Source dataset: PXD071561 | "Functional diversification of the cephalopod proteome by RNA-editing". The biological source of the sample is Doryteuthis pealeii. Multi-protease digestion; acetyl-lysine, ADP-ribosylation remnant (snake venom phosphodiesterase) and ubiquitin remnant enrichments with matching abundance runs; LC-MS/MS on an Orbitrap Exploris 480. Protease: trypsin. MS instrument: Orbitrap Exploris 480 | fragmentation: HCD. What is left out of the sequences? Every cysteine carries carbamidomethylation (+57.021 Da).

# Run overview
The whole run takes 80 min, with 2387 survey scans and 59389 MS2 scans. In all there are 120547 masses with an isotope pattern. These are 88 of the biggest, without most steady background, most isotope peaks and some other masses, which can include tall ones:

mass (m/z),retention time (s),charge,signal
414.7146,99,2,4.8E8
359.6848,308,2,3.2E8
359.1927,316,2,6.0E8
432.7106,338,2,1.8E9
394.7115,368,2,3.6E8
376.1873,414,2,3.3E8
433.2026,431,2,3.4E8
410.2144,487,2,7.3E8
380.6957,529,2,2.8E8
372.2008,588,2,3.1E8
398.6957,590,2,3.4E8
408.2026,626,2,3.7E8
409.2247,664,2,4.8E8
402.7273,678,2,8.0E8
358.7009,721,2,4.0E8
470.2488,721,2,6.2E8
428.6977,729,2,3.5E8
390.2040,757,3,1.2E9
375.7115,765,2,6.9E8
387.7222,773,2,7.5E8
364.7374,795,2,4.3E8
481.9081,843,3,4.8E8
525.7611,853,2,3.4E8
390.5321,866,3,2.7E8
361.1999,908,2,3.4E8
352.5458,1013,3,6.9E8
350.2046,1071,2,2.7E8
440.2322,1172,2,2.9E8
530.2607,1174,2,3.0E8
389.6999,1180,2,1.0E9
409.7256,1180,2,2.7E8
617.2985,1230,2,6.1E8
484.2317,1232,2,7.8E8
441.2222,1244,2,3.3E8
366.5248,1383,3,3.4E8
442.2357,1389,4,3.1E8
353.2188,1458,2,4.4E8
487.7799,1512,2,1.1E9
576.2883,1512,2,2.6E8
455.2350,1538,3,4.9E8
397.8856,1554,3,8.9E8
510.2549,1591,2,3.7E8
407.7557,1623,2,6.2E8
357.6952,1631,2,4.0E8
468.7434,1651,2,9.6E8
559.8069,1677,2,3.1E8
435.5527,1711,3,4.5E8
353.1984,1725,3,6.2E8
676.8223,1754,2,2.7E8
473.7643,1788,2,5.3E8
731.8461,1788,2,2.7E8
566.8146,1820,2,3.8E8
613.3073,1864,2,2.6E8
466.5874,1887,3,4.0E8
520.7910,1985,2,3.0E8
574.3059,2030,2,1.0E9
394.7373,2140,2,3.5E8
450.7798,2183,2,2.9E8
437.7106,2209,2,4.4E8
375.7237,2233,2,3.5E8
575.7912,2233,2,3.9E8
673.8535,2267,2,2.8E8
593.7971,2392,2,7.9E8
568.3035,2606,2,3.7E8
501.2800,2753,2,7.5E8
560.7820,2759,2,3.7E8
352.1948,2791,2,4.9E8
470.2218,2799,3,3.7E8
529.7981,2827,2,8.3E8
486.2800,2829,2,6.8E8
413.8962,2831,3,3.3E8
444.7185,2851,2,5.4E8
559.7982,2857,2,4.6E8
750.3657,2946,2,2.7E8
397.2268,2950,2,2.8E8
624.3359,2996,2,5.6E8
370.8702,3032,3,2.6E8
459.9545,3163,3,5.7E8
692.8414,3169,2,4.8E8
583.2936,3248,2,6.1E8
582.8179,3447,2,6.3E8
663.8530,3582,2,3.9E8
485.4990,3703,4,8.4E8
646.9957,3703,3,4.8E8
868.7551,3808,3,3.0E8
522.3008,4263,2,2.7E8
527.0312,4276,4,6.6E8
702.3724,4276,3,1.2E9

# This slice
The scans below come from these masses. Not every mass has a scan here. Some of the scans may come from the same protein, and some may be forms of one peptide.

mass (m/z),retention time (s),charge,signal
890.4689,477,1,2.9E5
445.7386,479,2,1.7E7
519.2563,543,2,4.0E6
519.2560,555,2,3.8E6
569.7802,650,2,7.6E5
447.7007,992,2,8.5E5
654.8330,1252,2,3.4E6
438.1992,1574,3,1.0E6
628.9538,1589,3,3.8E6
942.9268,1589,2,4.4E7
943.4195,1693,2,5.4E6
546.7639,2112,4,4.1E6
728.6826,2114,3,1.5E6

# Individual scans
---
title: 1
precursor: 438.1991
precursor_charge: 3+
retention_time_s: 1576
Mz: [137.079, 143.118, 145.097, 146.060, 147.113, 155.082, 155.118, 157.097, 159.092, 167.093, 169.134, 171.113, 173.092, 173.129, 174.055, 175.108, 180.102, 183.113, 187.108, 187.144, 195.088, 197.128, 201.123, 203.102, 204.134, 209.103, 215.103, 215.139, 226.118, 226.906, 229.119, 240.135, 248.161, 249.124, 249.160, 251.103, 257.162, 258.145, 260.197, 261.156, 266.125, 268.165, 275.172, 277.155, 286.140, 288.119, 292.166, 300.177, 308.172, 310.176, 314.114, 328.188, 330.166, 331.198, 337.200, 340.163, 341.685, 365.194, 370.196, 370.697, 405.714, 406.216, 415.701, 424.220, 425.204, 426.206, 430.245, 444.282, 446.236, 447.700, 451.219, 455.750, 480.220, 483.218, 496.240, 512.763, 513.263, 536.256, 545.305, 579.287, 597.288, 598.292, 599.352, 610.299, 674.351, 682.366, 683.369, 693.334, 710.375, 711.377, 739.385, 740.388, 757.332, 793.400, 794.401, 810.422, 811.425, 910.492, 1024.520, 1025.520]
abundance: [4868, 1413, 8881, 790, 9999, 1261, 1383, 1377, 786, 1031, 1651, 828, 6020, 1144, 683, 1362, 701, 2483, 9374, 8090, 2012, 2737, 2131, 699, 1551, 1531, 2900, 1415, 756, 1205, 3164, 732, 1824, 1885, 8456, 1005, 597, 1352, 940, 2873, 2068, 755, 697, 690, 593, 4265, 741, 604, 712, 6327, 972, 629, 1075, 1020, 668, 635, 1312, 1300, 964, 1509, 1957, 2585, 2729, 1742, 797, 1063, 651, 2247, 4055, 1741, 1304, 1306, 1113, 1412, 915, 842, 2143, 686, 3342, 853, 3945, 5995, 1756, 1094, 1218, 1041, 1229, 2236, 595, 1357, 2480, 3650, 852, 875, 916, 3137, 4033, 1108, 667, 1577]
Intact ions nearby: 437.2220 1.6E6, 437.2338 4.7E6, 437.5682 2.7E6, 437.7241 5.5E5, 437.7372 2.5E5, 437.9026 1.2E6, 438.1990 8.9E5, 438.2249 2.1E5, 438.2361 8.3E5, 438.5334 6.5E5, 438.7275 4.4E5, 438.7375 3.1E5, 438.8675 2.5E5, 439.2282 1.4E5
Best hit: M(ox)TVAHM(ox)WYGGK
Probability correct: 99%
Other possibilities: none
Source protein: Sodium/potassium-transporting ATPase subunit alpha (A4LAB2, Doryteuthis pealeii)
What each peak is: 147.113 y1, 159.092 W immonium, 187.108 y2-NH3, 204.134 y2, 261.156 y3, 415.701 y7-CH4SO 2+, 424.220 y4, 447.700 y7 2+, 451.219 y8-CH4SO 2+, 483.218 y8 2+, 610.299 y5, 693.334 y6-CH4SO, 757.332 y6

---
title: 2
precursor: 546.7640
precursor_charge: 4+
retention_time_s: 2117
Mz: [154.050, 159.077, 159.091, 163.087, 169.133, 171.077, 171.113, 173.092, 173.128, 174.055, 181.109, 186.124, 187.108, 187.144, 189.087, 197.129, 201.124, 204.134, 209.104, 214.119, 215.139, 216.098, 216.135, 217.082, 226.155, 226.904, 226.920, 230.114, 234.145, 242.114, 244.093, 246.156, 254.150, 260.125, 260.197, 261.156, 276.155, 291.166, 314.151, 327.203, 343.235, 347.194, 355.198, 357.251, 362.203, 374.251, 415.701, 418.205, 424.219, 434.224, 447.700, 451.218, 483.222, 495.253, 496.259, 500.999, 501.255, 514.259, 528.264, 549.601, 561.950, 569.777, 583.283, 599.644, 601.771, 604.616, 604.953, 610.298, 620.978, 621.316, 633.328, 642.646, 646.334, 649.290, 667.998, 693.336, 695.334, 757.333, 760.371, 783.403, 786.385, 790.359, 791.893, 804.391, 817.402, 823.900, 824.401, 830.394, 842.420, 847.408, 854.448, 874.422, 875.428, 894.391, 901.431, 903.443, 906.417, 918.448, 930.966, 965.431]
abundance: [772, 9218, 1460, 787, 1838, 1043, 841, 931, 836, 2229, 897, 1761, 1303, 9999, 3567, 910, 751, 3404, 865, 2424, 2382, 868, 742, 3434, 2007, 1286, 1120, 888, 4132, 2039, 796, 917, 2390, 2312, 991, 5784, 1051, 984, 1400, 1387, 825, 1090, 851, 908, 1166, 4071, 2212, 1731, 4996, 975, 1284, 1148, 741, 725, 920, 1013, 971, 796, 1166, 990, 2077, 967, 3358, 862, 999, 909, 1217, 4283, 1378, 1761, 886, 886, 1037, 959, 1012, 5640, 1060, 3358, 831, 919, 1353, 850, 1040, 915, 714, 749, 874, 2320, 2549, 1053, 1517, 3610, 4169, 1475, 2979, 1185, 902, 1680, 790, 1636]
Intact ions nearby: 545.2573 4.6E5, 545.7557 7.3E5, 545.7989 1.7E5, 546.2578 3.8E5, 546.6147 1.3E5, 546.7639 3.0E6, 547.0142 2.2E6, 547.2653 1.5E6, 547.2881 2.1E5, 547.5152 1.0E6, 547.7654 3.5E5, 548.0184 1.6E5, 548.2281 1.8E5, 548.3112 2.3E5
Compared with scan 1, this peptide measures about 871.45 Da heavier. Shared peaks include scan 1's y2, y3, y4, y5, y6, y7 2+ and y8 2+.
Best hit: TGTLTQNRM(ox)TVAHM(ox)WYGGK
Probability correct: 99%
Other possibilities: none
Source protein: Sodium/potassium-transporting ATPase subunit alpha (A4LAB2, Doryteuthis pealeii)
What each peak is: 159.077 b2, 159.091 W immonium, 186.124 y2-H2O, 187.108 y2-NH3, 204.134 y2, 242.114 b3-H2O, 260.125 b3, 261.156 y3, 355.198 b4-H2O, 415.701 y7-CH4SO 2+, 424.219 y4, 447.700 y7 2+, 451.218 y8-CH4SO 2+, 483.222 y8 2+, 583.283 y10 2+, 604.616 y15 3+, 604.953 y15 3+ 13C, 610.298 y5, 693.336 y6-CH4SO, 757.333 y6, 830.394 y7-CH4SO, 854.448 b8-H2O, 874.422 y15-CH4SO 2+, 894.391 y7, 901.431 y8-CH4SO, 906.417 y15 2+, 965.431 y8

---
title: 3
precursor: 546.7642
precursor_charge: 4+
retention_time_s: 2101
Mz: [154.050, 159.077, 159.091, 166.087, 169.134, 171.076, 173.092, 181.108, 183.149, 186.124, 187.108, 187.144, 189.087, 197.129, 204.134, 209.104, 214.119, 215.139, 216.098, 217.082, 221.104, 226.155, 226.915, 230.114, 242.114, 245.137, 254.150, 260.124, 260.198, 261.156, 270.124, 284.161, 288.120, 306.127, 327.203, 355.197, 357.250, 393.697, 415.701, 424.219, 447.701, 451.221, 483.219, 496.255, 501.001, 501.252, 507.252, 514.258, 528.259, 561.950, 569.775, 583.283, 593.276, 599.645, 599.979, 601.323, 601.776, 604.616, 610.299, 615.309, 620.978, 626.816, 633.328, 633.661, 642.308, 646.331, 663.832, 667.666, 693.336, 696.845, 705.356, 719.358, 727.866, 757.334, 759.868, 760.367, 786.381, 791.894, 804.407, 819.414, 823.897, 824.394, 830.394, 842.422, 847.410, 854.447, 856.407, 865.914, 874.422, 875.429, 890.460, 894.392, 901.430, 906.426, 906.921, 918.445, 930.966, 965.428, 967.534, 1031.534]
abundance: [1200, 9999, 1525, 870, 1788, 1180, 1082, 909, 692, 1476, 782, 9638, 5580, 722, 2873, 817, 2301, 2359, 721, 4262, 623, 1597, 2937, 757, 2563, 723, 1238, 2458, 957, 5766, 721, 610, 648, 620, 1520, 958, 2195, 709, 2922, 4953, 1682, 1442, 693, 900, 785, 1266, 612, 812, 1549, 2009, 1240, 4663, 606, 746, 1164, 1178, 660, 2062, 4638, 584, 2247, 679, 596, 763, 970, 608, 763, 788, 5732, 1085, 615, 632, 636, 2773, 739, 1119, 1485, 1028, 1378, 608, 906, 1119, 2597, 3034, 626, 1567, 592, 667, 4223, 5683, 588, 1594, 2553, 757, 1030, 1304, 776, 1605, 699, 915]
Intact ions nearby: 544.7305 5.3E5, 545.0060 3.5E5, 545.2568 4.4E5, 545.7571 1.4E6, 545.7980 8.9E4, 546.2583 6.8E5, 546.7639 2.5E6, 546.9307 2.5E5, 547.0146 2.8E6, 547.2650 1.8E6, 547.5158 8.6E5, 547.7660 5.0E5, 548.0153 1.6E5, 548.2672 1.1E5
The same precursor as scan 2 and at about the same time. Shared peaks include that scan's y5, y6, y7, y7 2+, y8, y8 2+, y15 2+ and y15 3+.
Best hit: TGTLTQNRM(ox)TVAHM(ox)WYGGK
Probability correct: 99%
Other possibilities: none
Source protein: Sodium/potassium-transporting ATPase subunit alpha (A4LAB2, Doryteuthis pealeii)
What each peak is: 159.077 b2, 159.091 W immonium, 186.124 y2-H2O, 187.108 y2-NH3, 204.134 y2, 242.114 b3-H2O, 260.124 b3, 261.156 y3, 355.197 b4-H2O, 415.701 y7-CH4SO 2+, 424.219 y4, 447.701 y7 2+, 451.221 y8-CH4SO 2+, 483.219 y8 2+, 593.276 y5-NH3, 604.616 y15 3+, 610.299 y5, 642.308 y16 3+, 693.336 y6-CH4SO, 705.356 b13-H2O 2+, 757.334 y6, 830.394 y7-CH4SO, 854.447 b8-H2O, 874.422 y15-CH4SO 2+, 894.392 y7, 901.430 y8-CH4SO, 906.426 y15 2+, 906.921 y15 2+ 13C, 965.428 y8

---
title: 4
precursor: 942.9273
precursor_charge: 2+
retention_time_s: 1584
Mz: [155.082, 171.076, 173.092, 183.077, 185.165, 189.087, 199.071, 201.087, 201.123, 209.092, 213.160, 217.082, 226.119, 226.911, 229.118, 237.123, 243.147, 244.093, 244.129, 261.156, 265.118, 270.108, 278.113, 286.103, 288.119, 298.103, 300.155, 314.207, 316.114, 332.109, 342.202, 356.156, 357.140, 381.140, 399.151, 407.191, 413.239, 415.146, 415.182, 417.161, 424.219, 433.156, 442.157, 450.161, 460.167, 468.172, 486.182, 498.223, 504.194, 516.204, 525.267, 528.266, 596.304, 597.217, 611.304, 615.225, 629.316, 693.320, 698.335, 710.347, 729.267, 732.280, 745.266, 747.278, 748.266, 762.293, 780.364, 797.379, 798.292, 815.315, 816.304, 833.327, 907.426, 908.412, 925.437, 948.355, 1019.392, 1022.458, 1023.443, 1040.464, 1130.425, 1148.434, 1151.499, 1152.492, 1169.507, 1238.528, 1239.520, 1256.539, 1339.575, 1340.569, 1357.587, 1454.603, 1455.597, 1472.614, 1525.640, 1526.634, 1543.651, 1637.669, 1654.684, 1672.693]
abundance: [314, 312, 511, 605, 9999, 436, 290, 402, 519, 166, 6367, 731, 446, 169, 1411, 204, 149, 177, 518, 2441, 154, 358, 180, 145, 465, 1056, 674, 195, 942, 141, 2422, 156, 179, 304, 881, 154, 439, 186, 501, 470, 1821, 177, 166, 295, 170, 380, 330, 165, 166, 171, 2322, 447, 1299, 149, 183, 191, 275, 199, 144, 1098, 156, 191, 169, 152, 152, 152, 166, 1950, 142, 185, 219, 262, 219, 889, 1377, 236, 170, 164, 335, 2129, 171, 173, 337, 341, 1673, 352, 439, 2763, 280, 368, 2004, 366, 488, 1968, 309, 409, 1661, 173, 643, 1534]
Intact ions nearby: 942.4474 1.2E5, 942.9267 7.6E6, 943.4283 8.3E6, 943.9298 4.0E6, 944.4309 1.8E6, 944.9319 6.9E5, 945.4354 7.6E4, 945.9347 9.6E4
Best hit: IVEADTSEDQSNATYNK
Probability correct: 99%
Other possibilities: none
Source protein: Sodium/potassium-transporting ATPase subunit alpha (A4LAB2, Doryteuthis pealeii)
What each peak is: 155.082 AT-H2O internal, 171.076 TS-H2O internal, 173.092 AT internal, 183.077 EA-H2O internal, 185.165 a2, 189.087 TS internal, 199.071 DT-H2O internal, 201.087 EA internal, 201.123 VE-CO internal, 213.160 b2, 217.082 DT internal, 229.118 VE internal, 237.123 TY-CO internal, 243.147 y2-H2O, 244.093 DQ internal, 244.129 y2-NH3, 261.156 y2, 265.118 TY internal, 270.108 ADT-H2O internal, 278.113 YN internal, 288.119 ADT internal, 298.103 EAD-H2O internal, 300.155 VEA internal, 314.207 a3, 316.114 EAD internal, 332.109 SED internal, 342.202 b3, 407.191 y3-NH3, 413.239 b4, 415.182 VEAD internal, 417.161 EADT internal, 424.219 y3, 433.156 DTSE internal, 460.167 SEDQ internal, 525.267 y4, 528.266 b5, 596.304 y5, 611.304 b6-H2O, 629.316 b6, 693.320 y6-NH3, 698.335 b7-H2O, 710.347 y6, 797.379 y7, 907.426 y8-H2O, 908.412 y8-NH3, 925.437 y8, 1022.458 y9-H2O, 1023.443 y9-NH3, 1040.464 y9, 1151.499 y10-H2O, 1169.507 y10, 1238.528 y11-H2O, 1239.520 y11-NH3, 1256.539 y11, 1339.575 y12-H2O, 1340.569 y12-NH3, 1357.587 y12, 1454.603 y13-H2O, 1455.597 y13-NH3, 1472.614 y13, 1525.640 y14-H2O, 1526.634 y14-NH3, 1543.651 y14, 1654.684 y15-H2O, 1672.693 y15

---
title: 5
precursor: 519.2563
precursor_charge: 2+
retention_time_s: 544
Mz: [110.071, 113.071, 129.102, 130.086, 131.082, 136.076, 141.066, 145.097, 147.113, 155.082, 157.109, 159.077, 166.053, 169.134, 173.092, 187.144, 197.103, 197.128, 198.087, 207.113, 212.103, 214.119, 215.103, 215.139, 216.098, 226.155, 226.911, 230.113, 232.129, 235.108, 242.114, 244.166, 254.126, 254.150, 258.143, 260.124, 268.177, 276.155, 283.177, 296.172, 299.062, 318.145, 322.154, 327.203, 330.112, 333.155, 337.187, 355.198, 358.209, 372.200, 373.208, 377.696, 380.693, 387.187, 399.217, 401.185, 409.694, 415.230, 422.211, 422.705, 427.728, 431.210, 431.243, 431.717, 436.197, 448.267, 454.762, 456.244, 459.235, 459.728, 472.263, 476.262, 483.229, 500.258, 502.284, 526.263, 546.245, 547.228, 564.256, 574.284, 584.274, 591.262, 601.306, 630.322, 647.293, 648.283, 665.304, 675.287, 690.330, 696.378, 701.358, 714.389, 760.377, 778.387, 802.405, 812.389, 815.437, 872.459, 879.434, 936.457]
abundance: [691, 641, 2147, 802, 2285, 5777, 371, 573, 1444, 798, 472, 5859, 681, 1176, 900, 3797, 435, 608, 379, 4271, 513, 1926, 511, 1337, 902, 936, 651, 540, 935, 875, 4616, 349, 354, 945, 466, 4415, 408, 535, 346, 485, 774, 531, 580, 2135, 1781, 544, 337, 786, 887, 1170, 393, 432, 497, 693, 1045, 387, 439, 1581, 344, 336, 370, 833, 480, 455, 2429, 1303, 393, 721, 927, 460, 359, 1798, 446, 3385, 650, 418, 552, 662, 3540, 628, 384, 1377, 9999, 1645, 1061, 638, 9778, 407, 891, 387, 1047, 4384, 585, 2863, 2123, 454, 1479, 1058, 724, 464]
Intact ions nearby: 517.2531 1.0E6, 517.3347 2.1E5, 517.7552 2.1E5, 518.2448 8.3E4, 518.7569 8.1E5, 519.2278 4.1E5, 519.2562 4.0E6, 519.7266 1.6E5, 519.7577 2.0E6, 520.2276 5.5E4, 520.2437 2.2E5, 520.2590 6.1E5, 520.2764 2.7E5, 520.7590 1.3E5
Relative to scan 2, this peptide measures about 1146.53 Da lighter. Shared peaks include that scan's b2 and b3. Moved by the same mass, divided by the ion's charge: scan 2's y15 2+ to 333.155 (y5 2+ here).
Best hit: TGTLTQNRM(ox)
Probability correct: 99%
Other possibilities: none
Source protein: Sodium/potassium-transporting ATPase subunit alpha (A4LAB2, Doryteuthis pealeii)
What each peak is: 131.082 a2, 141.066 b2-H2O, 159.077 b2, 166.053 y1, 232.129 a3, 242.114 b3-H2O, 260.124 b3, 322.154 y2, 333.155 y5 2+, 355.198 b4-H2O, 372.200 y3-CH4SO, 373.208 b4, 380.693 y6-H2O 2+, 427.728 b8-H2O 2+, 436.197 y3, 456.244 b5-H2O, 459.728 y8-H2O 2+, 500.258 y4-CH4SO, 546.245 y4-H2O, 547.228 y4-NH3, 564.256 y4, 601.306 y5-CH4SO, 647.293 y5-H2O, 648.283 y5-NH3, 665.304 y5, 714.389 y6-CH4SO, 760.377 y6-H2O, 778.387 y6, 815.437 y7-CH4SO, 872.459 b8, 879.434 y7, 936.457 y8

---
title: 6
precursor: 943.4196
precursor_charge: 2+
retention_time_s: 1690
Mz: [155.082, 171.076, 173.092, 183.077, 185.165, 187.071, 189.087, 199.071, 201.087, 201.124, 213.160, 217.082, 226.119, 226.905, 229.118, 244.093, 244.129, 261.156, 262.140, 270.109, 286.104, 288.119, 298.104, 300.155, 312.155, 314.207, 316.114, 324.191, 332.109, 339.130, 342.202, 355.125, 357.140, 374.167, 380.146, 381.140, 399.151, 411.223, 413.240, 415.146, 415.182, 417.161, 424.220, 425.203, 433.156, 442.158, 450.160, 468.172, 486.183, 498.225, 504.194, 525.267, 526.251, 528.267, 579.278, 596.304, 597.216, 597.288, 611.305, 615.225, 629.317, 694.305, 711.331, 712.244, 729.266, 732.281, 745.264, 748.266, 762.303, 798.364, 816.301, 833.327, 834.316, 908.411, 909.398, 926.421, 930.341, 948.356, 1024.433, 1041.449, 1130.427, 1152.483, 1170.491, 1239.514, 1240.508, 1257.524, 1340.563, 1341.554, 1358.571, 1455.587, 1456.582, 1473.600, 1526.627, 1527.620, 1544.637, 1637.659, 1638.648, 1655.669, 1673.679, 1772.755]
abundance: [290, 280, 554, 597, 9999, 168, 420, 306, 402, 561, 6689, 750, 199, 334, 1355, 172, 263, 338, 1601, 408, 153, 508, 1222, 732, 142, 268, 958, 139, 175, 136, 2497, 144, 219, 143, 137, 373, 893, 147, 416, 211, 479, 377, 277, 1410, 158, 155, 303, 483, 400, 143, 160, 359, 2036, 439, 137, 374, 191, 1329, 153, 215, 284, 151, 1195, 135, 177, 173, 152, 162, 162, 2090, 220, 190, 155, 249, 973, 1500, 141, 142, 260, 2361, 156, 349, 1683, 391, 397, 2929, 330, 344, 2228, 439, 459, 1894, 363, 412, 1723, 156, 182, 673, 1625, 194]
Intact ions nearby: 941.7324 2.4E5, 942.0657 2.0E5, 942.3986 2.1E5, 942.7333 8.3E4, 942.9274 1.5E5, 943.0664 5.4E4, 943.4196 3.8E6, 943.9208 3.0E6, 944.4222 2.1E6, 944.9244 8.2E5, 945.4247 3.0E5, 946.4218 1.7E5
Compared with scan 4, this peptide measures about 0.98 Da heavier. Shared peaks include scan 4's b2, b3, b4, b5 and b6. Shifted by that mass: scan 4's y2 to 262.140, y3 to 425.203, y4 to 526.251, y5 to 597.288, y6 to 711.331.
Best hit: IVEADTSEDQSNATYN(deam)K
Probability correct: 80%
Other possibilities: IVEADTSEDQSN(deam)ATYNK (15%)
Source protein: Sodium/potassium-transporting ATPase subunit alpha (A4LAB2, Doryteuthis pealeii)
What each peak is (best match): 155.082 AT-H2O internal, 171.076 TS-H2O internal, 173.092 AT internal, 183.077 EA-H2O internal, 185.165 a2, 187.071 AD internal, 189.087 TS internal, 199.071 DT-H2O internal, 201.087 EA internal, 201.124 VE-CO internal, 213.160 b2, 217.082 DT internal, 229.118 VE internal, 244.093 DQ internal, 244.129 y2-H2O, 262.140 y2, 270.109 ADT-H2O internal, 288.119 ADT internal, 298.104 EAD-H2O internal, 300.155 VEA internal, 314.207 a3, 316.114 EAD internal, 324.191 b3-H2O, 332.109 SED internal, 342.202 b3, 374.167 SNAT internal, 380.146 TYN(deam) internal, 413.240 b4, 415.182 VEAD internal, 417.161 EADT internal, 425.203 y3, 433.156 DTSE internal, 526.251 y4, 528.267 b5, 579.278 y5-H2O, 597.288 y5, 611.305 b6-H2O, 629.317 b6, 694.305 y6-NH3, 711.331 y6, 798.364 y7, 908.411 y8-H2O, 909.398 y8-NH3, 926.421 y8, 1041.449 y9, 1152.483 y10-H2O, 1170.491 y10, 1239.514 y11-H2O, 1240.508 y11-NH3, 1257.524 y11, 1340.563 y12-H2O, 1341.554 y12-NH3, 1358.571 y12, 1455.587 y13-H2O, 1456.582 y13-NH3, 1473.600 y13, 1526.627 y14-H2O, 1527.620 y14-NH3, 1544.637 y14, 1655.669 y15-H2O, 1673.679 y15, 1772.755 y16

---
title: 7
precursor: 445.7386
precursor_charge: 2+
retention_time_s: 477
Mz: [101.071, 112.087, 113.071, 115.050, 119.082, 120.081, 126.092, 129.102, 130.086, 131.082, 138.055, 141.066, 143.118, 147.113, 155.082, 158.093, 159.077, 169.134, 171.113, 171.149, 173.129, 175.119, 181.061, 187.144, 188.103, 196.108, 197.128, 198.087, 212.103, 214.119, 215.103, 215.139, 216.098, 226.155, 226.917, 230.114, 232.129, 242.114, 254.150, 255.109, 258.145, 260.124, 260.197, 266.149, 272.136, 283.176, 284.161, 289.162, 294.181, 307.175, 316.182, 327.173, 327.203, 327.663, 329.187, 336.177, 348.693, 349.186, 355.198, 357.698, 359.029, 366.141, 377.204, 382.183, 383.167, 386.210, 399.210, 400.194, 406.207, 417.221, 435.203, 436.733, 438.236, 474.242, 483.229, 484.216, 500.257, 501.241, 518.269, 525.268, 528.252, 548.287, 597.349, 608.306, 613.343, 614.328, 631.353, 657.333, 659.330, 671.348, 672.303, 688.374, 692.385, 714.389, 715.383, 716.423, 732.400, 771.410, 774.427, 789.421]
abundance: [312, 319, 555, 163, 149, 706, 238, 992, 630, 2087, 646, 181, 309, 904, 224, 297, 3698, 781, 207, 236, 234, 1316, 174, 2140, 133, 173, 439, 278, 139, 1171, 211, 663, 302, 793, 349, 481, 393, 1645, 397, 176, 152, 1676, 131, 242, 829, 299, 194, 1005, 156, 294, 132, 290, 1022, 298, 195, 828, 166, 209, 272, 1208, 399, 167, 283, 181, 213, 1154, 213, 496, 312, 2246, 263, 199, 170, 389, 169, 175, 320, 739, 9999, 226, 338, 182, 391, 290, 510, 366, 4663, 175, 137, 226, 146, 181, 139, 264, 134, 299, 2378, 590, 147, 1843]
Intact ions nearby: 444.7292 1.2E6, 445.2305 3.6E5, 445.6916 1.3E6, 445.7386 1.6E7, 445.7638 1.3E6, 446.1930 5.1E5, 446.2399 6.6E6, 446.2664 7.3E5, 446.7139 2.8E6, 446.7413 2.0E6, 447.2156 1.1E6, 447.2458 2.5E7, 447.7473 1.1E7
Relative to scan 5, this peptide measures about 147.04 Da lighter. The peaks in common include scan 5's b2 and b3. Moved by the same mass: scan 5's y2 to 175.119 (y1 here), y3 to 289.162 (y2 here), y4 to 417.221 (y3 here), y5 to 518.269 (y4 here), y6 to 631.353 (y5 here).
Best hit: TGTLTQNR
Probability correct: 99%
Other possibilities: none
Source protein: Sodium/potassium-transporting ATPase subunit alpha (A4LAB2, Doryteuthis pealeii)
What each peak is: 101.071 Q immonium, 112.087 R-NH3 immonium, 131.082 a2, 141.066 b2-H2O, 158.093 y1-NH3, 159.077 b2, 175.119 y1, 187.144 TL-CO internal, 197.128 TL-H2O internal, 212.103 TQ-H2O internal, 215.139 TL internal, 230.114 TQ internal, 232.129 a3, 242.114 b3-H2O, 260.124 b3, 272.136 y2-NH3, 289.162 y2, 307.175 y5-H2O 2+, 316.182 y5 2+, 355.198 b4-H2O, 357.698 y6-H2O 2+, 386.210 y7-H2O 2+, 399.210 y3-H2O, 400.194 y3-NH3, 417.221 y3, 436.733 precursor-H2O 2+, 500.257 y4-H2O, 501.241 y4-NH3, 518.269 y4, 613.343 y5-H2O, 614.328 y5-NH3, 631.353 y5, 714.389 y6-H2O, 732.400 y6, 771.410 y7-H2O, 789.421 y7

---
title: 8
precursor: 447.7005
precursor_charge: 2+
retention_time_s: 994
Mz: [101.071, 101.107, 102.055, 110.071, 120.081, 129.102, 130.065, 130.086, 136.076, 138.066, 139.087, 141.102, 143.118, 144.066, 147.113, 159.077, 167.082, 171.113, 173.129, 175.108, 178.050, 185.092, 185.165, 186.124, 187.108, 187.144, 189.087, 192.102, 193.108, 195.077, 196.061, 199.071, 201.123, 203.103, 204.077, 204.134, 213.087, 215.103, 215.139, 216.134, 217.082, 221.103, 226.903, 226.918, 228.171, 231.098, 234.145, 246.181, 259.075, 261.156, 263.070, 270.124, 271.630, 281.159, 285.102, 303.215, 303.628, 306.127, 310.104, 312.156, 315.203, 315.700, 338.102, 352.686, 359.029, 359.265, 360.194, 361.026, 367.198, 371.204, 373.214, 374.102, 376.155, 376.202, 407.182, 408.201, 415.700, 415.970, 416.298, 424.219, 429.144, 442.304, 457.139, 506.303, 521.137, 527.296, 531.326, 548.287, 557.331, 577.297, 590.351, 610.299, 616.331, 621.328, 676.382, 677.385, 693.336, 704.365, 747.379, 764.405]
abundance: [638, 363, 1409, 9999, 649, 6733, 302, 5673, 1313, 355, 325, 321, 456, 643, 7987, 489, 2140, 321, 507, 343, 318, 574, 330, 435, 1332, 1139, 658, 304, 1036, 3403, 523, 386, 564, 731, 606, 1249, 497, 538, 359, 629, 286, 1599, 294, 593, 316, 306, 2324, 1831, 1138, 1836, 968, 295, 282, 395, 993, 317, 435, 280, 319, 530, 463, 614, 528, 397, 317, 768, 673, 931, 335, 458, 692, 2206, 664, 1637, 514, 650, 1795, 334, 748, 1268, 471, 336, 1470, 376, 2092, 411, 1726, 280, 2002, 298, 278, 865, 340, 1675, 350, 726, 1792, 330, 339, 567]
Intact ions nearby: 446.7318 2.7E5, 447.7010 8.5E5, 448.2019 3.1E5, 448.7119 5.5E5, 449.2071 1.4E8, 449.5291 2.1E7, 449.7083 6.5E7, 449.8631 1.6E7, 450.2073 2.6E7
Against scan 1, this peptide measures about 418.19 Da lighter. The peaks in common include that scan's y1, y2, y3, y4 and y5.
Best hit: HM(ox)WYGGK
Probability correct: 98%
Other possibilities: none
Source protein: Sodium/potassium-transporting ATPase subunit alpha (A4LAB2, Doryteuthis pealeii)
What each peak is: 101.107 K immonium, 110.071 H immonium, 129.102 y1-H2O, 130.086 y1-NH3, 136.076 Y immonium, 147.113 y1, 186.124 y2-H2O, 187.108 y2-NH3, 204.134 y2, 221.103 b2-CH4SO, 261.156 y3, 285.102 b2, 407.182 b3-CH4SO, 415.700 precursor-CH4SO 2+, 424.219 y4, 610.299 y5, 693.336 y6-CH4SO

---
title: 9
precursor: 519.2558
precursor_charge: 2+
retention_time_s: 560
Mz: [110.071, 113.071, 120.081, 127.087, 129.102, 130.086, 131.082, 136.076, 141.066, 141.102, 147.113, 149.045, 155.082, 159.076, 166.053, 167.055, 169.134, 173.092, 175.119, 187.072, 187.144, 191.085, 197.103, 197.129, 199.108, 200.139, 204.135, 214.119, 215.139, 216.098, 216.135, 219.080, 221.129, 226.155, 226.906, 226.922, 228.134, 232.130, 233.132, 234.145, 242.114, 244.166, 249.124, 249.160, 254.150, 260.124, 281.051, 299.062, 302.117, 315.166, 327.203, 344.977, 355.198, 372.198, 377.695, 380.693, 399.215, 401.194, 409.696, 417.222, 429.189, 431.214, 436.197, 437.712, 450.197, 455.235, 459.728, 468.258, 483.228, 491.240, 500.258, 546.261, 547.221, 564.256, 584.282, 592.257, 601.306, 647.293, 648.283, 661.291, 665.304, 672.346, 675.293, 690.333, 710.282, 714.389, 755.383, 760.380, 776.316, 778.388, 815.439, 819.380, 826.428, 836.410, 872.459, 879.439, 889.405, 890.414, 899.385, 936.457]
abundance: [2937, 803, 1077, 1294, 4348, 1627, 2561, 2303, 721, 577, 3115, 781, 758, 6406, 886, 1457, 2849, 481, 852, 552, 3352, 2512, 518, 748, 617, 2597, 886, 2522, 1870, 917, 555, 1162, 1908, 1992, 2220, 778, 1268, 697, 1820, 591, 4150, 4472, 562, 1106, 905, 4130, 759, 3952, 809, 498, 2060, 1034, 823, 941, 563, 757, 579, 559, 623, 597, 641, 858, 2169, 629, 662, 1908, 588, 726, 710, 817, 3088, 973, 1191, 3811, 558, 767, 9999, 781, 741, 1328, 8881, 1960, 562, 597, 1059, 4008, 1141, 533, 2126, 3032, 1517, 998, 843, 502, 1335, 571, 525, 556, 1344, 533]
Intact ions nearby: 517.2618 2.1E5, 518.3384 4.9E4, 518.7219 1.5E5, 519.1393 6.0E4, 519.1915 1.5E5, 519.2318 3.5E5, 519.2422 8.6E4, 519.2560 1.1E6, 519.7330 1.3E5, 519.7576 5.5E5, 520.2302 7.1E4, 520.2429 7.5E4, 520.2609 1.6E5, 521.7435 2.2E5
Same precursor as scan 5 and at about the same time. Shared peaks include scan 5's b8, y1, y3, y4, y5, y6, y7 and y8.
Best hit: TGTLTQNRM(ox)
Probability correct: 99%
Other possibilities: none
Source protein: Sodium/potassium-transporting ATPase subunit alpha (A4LAB2, Doryteuthis pealeii)
What each peak is: 131.082 a2, 141.066 b2-H2O, 159.076 b2, 166.053 y1, 232.130 a3, 242.114 b3-H2O, 260.124 b3, 355.198 b4-H2O, 372.198 y3-CH4SO, 380.693 y6-H2O 2+, 431.214 y7-H2O 2+, 436.197 y3, 459.728 y8-H2O 2+, 500.258 y4-CH4SO, 564.256 y4, 601.306 y5-CH4SO, 647.293 y5-H2O, 648.283 y5-NH3, 665.304 y5, 714.389 y6-CH4SO, 760.380 y6-H2O, 778.388 y6, 815.439 y7-CH4SO, 872.459 b8, 879.439 y7, 936.457 y8

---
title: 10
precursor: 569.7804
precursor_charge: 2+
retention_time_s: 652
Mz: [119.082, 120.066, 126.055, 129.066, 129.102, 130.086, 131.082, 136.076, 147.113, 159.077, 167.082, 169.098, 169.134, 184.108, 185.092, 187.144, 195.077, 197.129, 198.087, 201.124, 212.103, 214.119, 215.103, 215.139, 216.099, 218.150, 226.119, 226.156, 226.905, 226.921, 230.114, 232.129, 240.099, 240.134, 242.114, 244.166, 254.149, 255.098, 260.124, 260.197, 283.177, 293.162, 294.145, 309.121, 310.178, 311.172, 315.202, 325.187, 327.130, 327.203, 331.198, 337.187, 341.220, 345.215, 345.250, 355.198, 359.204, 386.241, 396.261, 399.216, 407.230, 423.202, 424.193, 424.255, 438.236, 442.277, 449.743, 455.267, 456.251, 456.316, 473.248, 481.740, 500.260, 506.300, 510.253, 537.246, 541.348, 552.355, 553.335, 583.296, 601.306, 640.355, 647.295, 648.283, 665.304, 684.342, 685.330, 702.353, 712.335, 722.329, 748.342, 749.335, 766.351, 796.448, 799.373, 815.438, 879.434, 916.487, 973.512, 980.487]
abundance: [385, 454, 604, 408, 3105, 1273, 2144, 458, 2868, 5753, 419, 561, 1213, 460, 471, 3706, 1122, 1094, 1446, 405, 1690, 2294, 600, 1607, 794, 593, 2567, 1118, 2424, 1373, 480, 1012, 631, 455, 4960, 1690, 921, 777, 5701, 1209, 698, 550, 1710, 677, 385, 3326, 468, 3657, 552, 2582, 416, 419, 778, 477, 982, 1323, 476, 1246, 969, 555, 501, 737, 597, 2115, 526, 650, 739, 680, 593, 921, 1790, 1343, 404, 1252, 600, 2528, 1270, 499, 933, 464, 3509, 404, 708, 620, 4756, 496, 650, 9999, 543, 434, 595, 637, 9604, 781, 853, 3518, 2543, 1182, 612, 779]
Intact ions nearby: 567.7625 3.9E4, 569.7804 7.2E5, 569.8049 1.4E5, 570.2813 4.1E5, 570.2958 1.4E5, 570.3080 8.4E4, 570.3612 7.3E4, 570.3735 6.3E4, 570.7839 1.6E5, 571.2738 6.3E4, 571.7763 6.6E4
Against scan 5, this peptide measures about 101.05 Da heavier. The peaks in common include scan 5's b2 and b3. Moved by the same mass: that scan's y2 to 423.202 (y3 here), y3 to 537.246 (y4 here), y4 to 665.304 (y5 here), y5 to 766.351 (y6 here), y6 to 879.434 (y7 here).
Best hit: TGTLTQNRM(ox)T
Probability correct: 99%
Other possibilities: none
Source protein: Sodium/potassium-transporting ATPase subunit alpha (A4LAB2, Doryteuthis pealeii)
What each peak is: 120.066 y1, 131.082 a2, 159.077 b2, 232.129 a3, 242.114 b3-H2O, 260.124 b3, 355.198 b4-H2O, 359.204 y3-CH4SO, 423.202 y3, 473.248 y4-CH4SO, 481.740 y8-H2O 2+, 500.260 TQNR internal, 510.253 b9 2+, 537.246 y4, 601.306 y5-CH4SO, 647.295 y5-H2O, 648.283 y5-NH3, 665.304 y5, 702.353 y6-CH4SO, 748.342 y6-H2O, 766.351 y6, 815.438 y7-CH4SO, 879.434 y7, 916.487 y8-CH4SO, 973.512 y9-CH4SO, 980.487 y8

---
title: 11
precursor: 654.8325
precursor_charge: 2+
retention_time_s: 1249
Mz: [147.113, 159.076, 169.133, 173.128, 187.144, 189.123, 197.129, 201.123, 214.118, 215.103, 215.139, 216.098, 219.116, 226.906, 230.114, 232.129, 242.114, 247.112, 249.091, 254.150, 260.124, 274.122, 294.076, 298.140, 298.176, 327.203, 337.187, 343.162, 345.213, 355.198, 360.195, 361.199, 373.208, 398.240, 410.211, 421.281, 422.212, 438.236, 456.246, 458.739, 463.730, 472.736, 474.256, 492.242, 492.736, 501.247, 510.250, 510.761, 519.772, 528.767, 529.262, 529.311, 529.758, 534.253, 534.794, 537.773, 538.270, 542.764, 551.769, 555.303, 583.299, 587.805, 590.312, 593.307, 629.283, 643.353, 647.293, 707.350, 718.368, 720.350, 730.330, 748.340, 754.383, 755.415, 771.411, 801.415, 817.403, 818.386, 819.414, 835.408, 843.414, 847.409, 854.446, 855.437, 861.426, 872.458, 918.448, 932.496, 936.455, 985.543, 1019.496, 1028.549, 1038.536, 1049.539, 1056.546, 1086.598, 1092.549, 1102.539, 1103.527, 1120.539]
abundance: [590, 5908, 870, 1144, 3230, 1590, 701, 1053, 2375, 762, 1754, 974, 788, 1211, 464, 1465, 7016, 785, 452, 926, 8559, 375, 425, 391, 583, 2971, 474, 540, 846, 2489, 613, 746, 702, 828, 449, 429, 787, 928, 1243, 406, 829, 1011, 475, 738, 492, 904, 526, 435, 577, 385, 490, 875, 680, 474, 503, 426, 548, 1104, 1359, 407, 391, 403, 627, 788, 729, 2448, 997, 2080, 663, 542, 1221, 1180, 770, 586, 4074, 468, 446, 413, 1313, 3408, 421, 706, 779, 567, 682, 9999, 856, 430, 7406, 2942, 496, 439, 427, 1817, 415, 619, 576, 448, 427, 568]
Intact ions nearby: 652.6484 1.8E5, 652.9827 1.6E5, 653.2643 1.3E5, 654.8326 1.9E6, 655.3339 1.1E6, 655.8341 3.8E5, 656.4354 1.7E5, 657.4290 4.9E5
Relative to scan 10, the neutral mass is about 170.10 Da heavier. Recurring here: that scan's b2, b3 and b9 2+. Shifted by that mass: scan 10's y3 to 593.307 (y5 here), y4 to 707.350 (y6 here), y5 to 835.408 (y7 here), y6 to 936.455 (y8 here), y7 to 1049.539 (y9 here).
Best hit: TGTLTQNRM(ox)TVA
Probability correct: 99%
Other possibilities: none
Source protein: Sodium/potassium-transporting ATPase subunit alpha (A4LAB2, Doryteuthis pealeii)
What each peak is: 159.076 b2, 173.128 TV-CO internal, 187.144 TL-CO internal, 189.123 y2, 197.129 TL-H2O internal, 201.123 TV internal, 215.139 TL internal, 230.114 TQ internal, 232.129 a3, 242.114 b3-H2O, 249.091 M(ox)T internal, 260.124 b3, 345.213 a4, 355.198 b4-H2O, 373.208 b4, 456.246 b5-H2O, 474.256 b5, 501.247 b9-H2O 2+, 510.250 b9 2+, 529.311 y5-CH4SO, 551.769 b10-H2O 2+, 593.307 y5, 643.353 y6-CH4SO, 707.350 y6, 771.411 y7-CH4SO, 817.403 y7-H2O, 818.386 y7-NH3, 835.408 y7, 854.446 b8-H2O, 855.437 b8-NH3, 872.458 b8, 918.448 y8-H2O, 936.455 y8, 985.543 y9-CH4SO, 1019.496 b9, 1049.539 y9, 1056.546 b10-CH4SO, 1092.549 a10, 1102.539 b10-H2O, 1120.539 b10

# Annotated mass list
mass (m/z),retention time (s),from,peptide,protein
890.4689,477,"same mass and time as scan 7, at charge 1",TGTLTQNR,Sodium/potassium-transporting ATPase subunit alpha (A4LAB2)
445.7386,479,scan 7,TGTLTQNR,Sodium/potassium-transporting ATPase subunit alpha (A4LAB2)
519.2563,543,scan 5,TGTLTQNRM(ox),Sodium/potassium-transporting ATPase subunit alpha (A4LAB2)
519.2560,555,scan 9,TGTLTQNRM(ox),Sodium/potassium-transporting ATPase subunit alpha (A4LAB2)
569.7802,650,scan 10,TGTLTQNRM(ox)T,Sodium/potassium-transporting ATPase subunit alpha (A4LAB2)
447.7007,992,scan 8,HM(ox)WYGGK,Sodium/potassium-transporting ATPase subunit alpha (A4LAB2)
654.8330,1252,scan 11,TGTLTQNRM(ox)TVA,Sodium/potassium-transporting ATPase subunit alpha (A4LAB2)
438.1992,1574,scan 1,M(ox)TVAHM(ox)WYGGK,Sodium/potassium-transporting ATPase subunit alpha (A4LAB2)
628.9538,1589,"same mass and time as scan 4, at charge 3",IVEADTSEDQSNATYNK,Sodium/potassium-transporting ATPase subunit alpha (A4LAB2)
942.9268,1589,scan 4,IVEADTSEDQSNATYNK,Sodium/potassium-transporting ATPase subunit alpha (A4LAB2)
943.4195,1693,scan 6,IVEADTSEDQSNATYN(deam)K (site uncertain),Sodium/potassium-transporting ATPase subunit alpha (A4LAB2)
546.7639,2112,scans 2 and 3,TGTLTQNRM(ox)TVAHM(ox)WYGGK,Sodium/potassium-transporting ATPase subunit alpha (A4LAB2)
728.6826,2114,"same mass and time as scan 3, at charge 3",TGTLTQNRM(ox)TVAHM(ox)WYGGK,Sodium/potassium-transporting ATPase subunit alpha (A4LAB2)

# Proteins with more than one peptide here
- Scans 1, 2, 3, 4, 5, 6, 7, 8, 9, 10 and 11: 8 peptides of Sodium/potassium-transporting ATPase subunit alpha (A4LAB2, Doryteuthis pealeii). These scans cover residues 383-418 of its 1028 residues.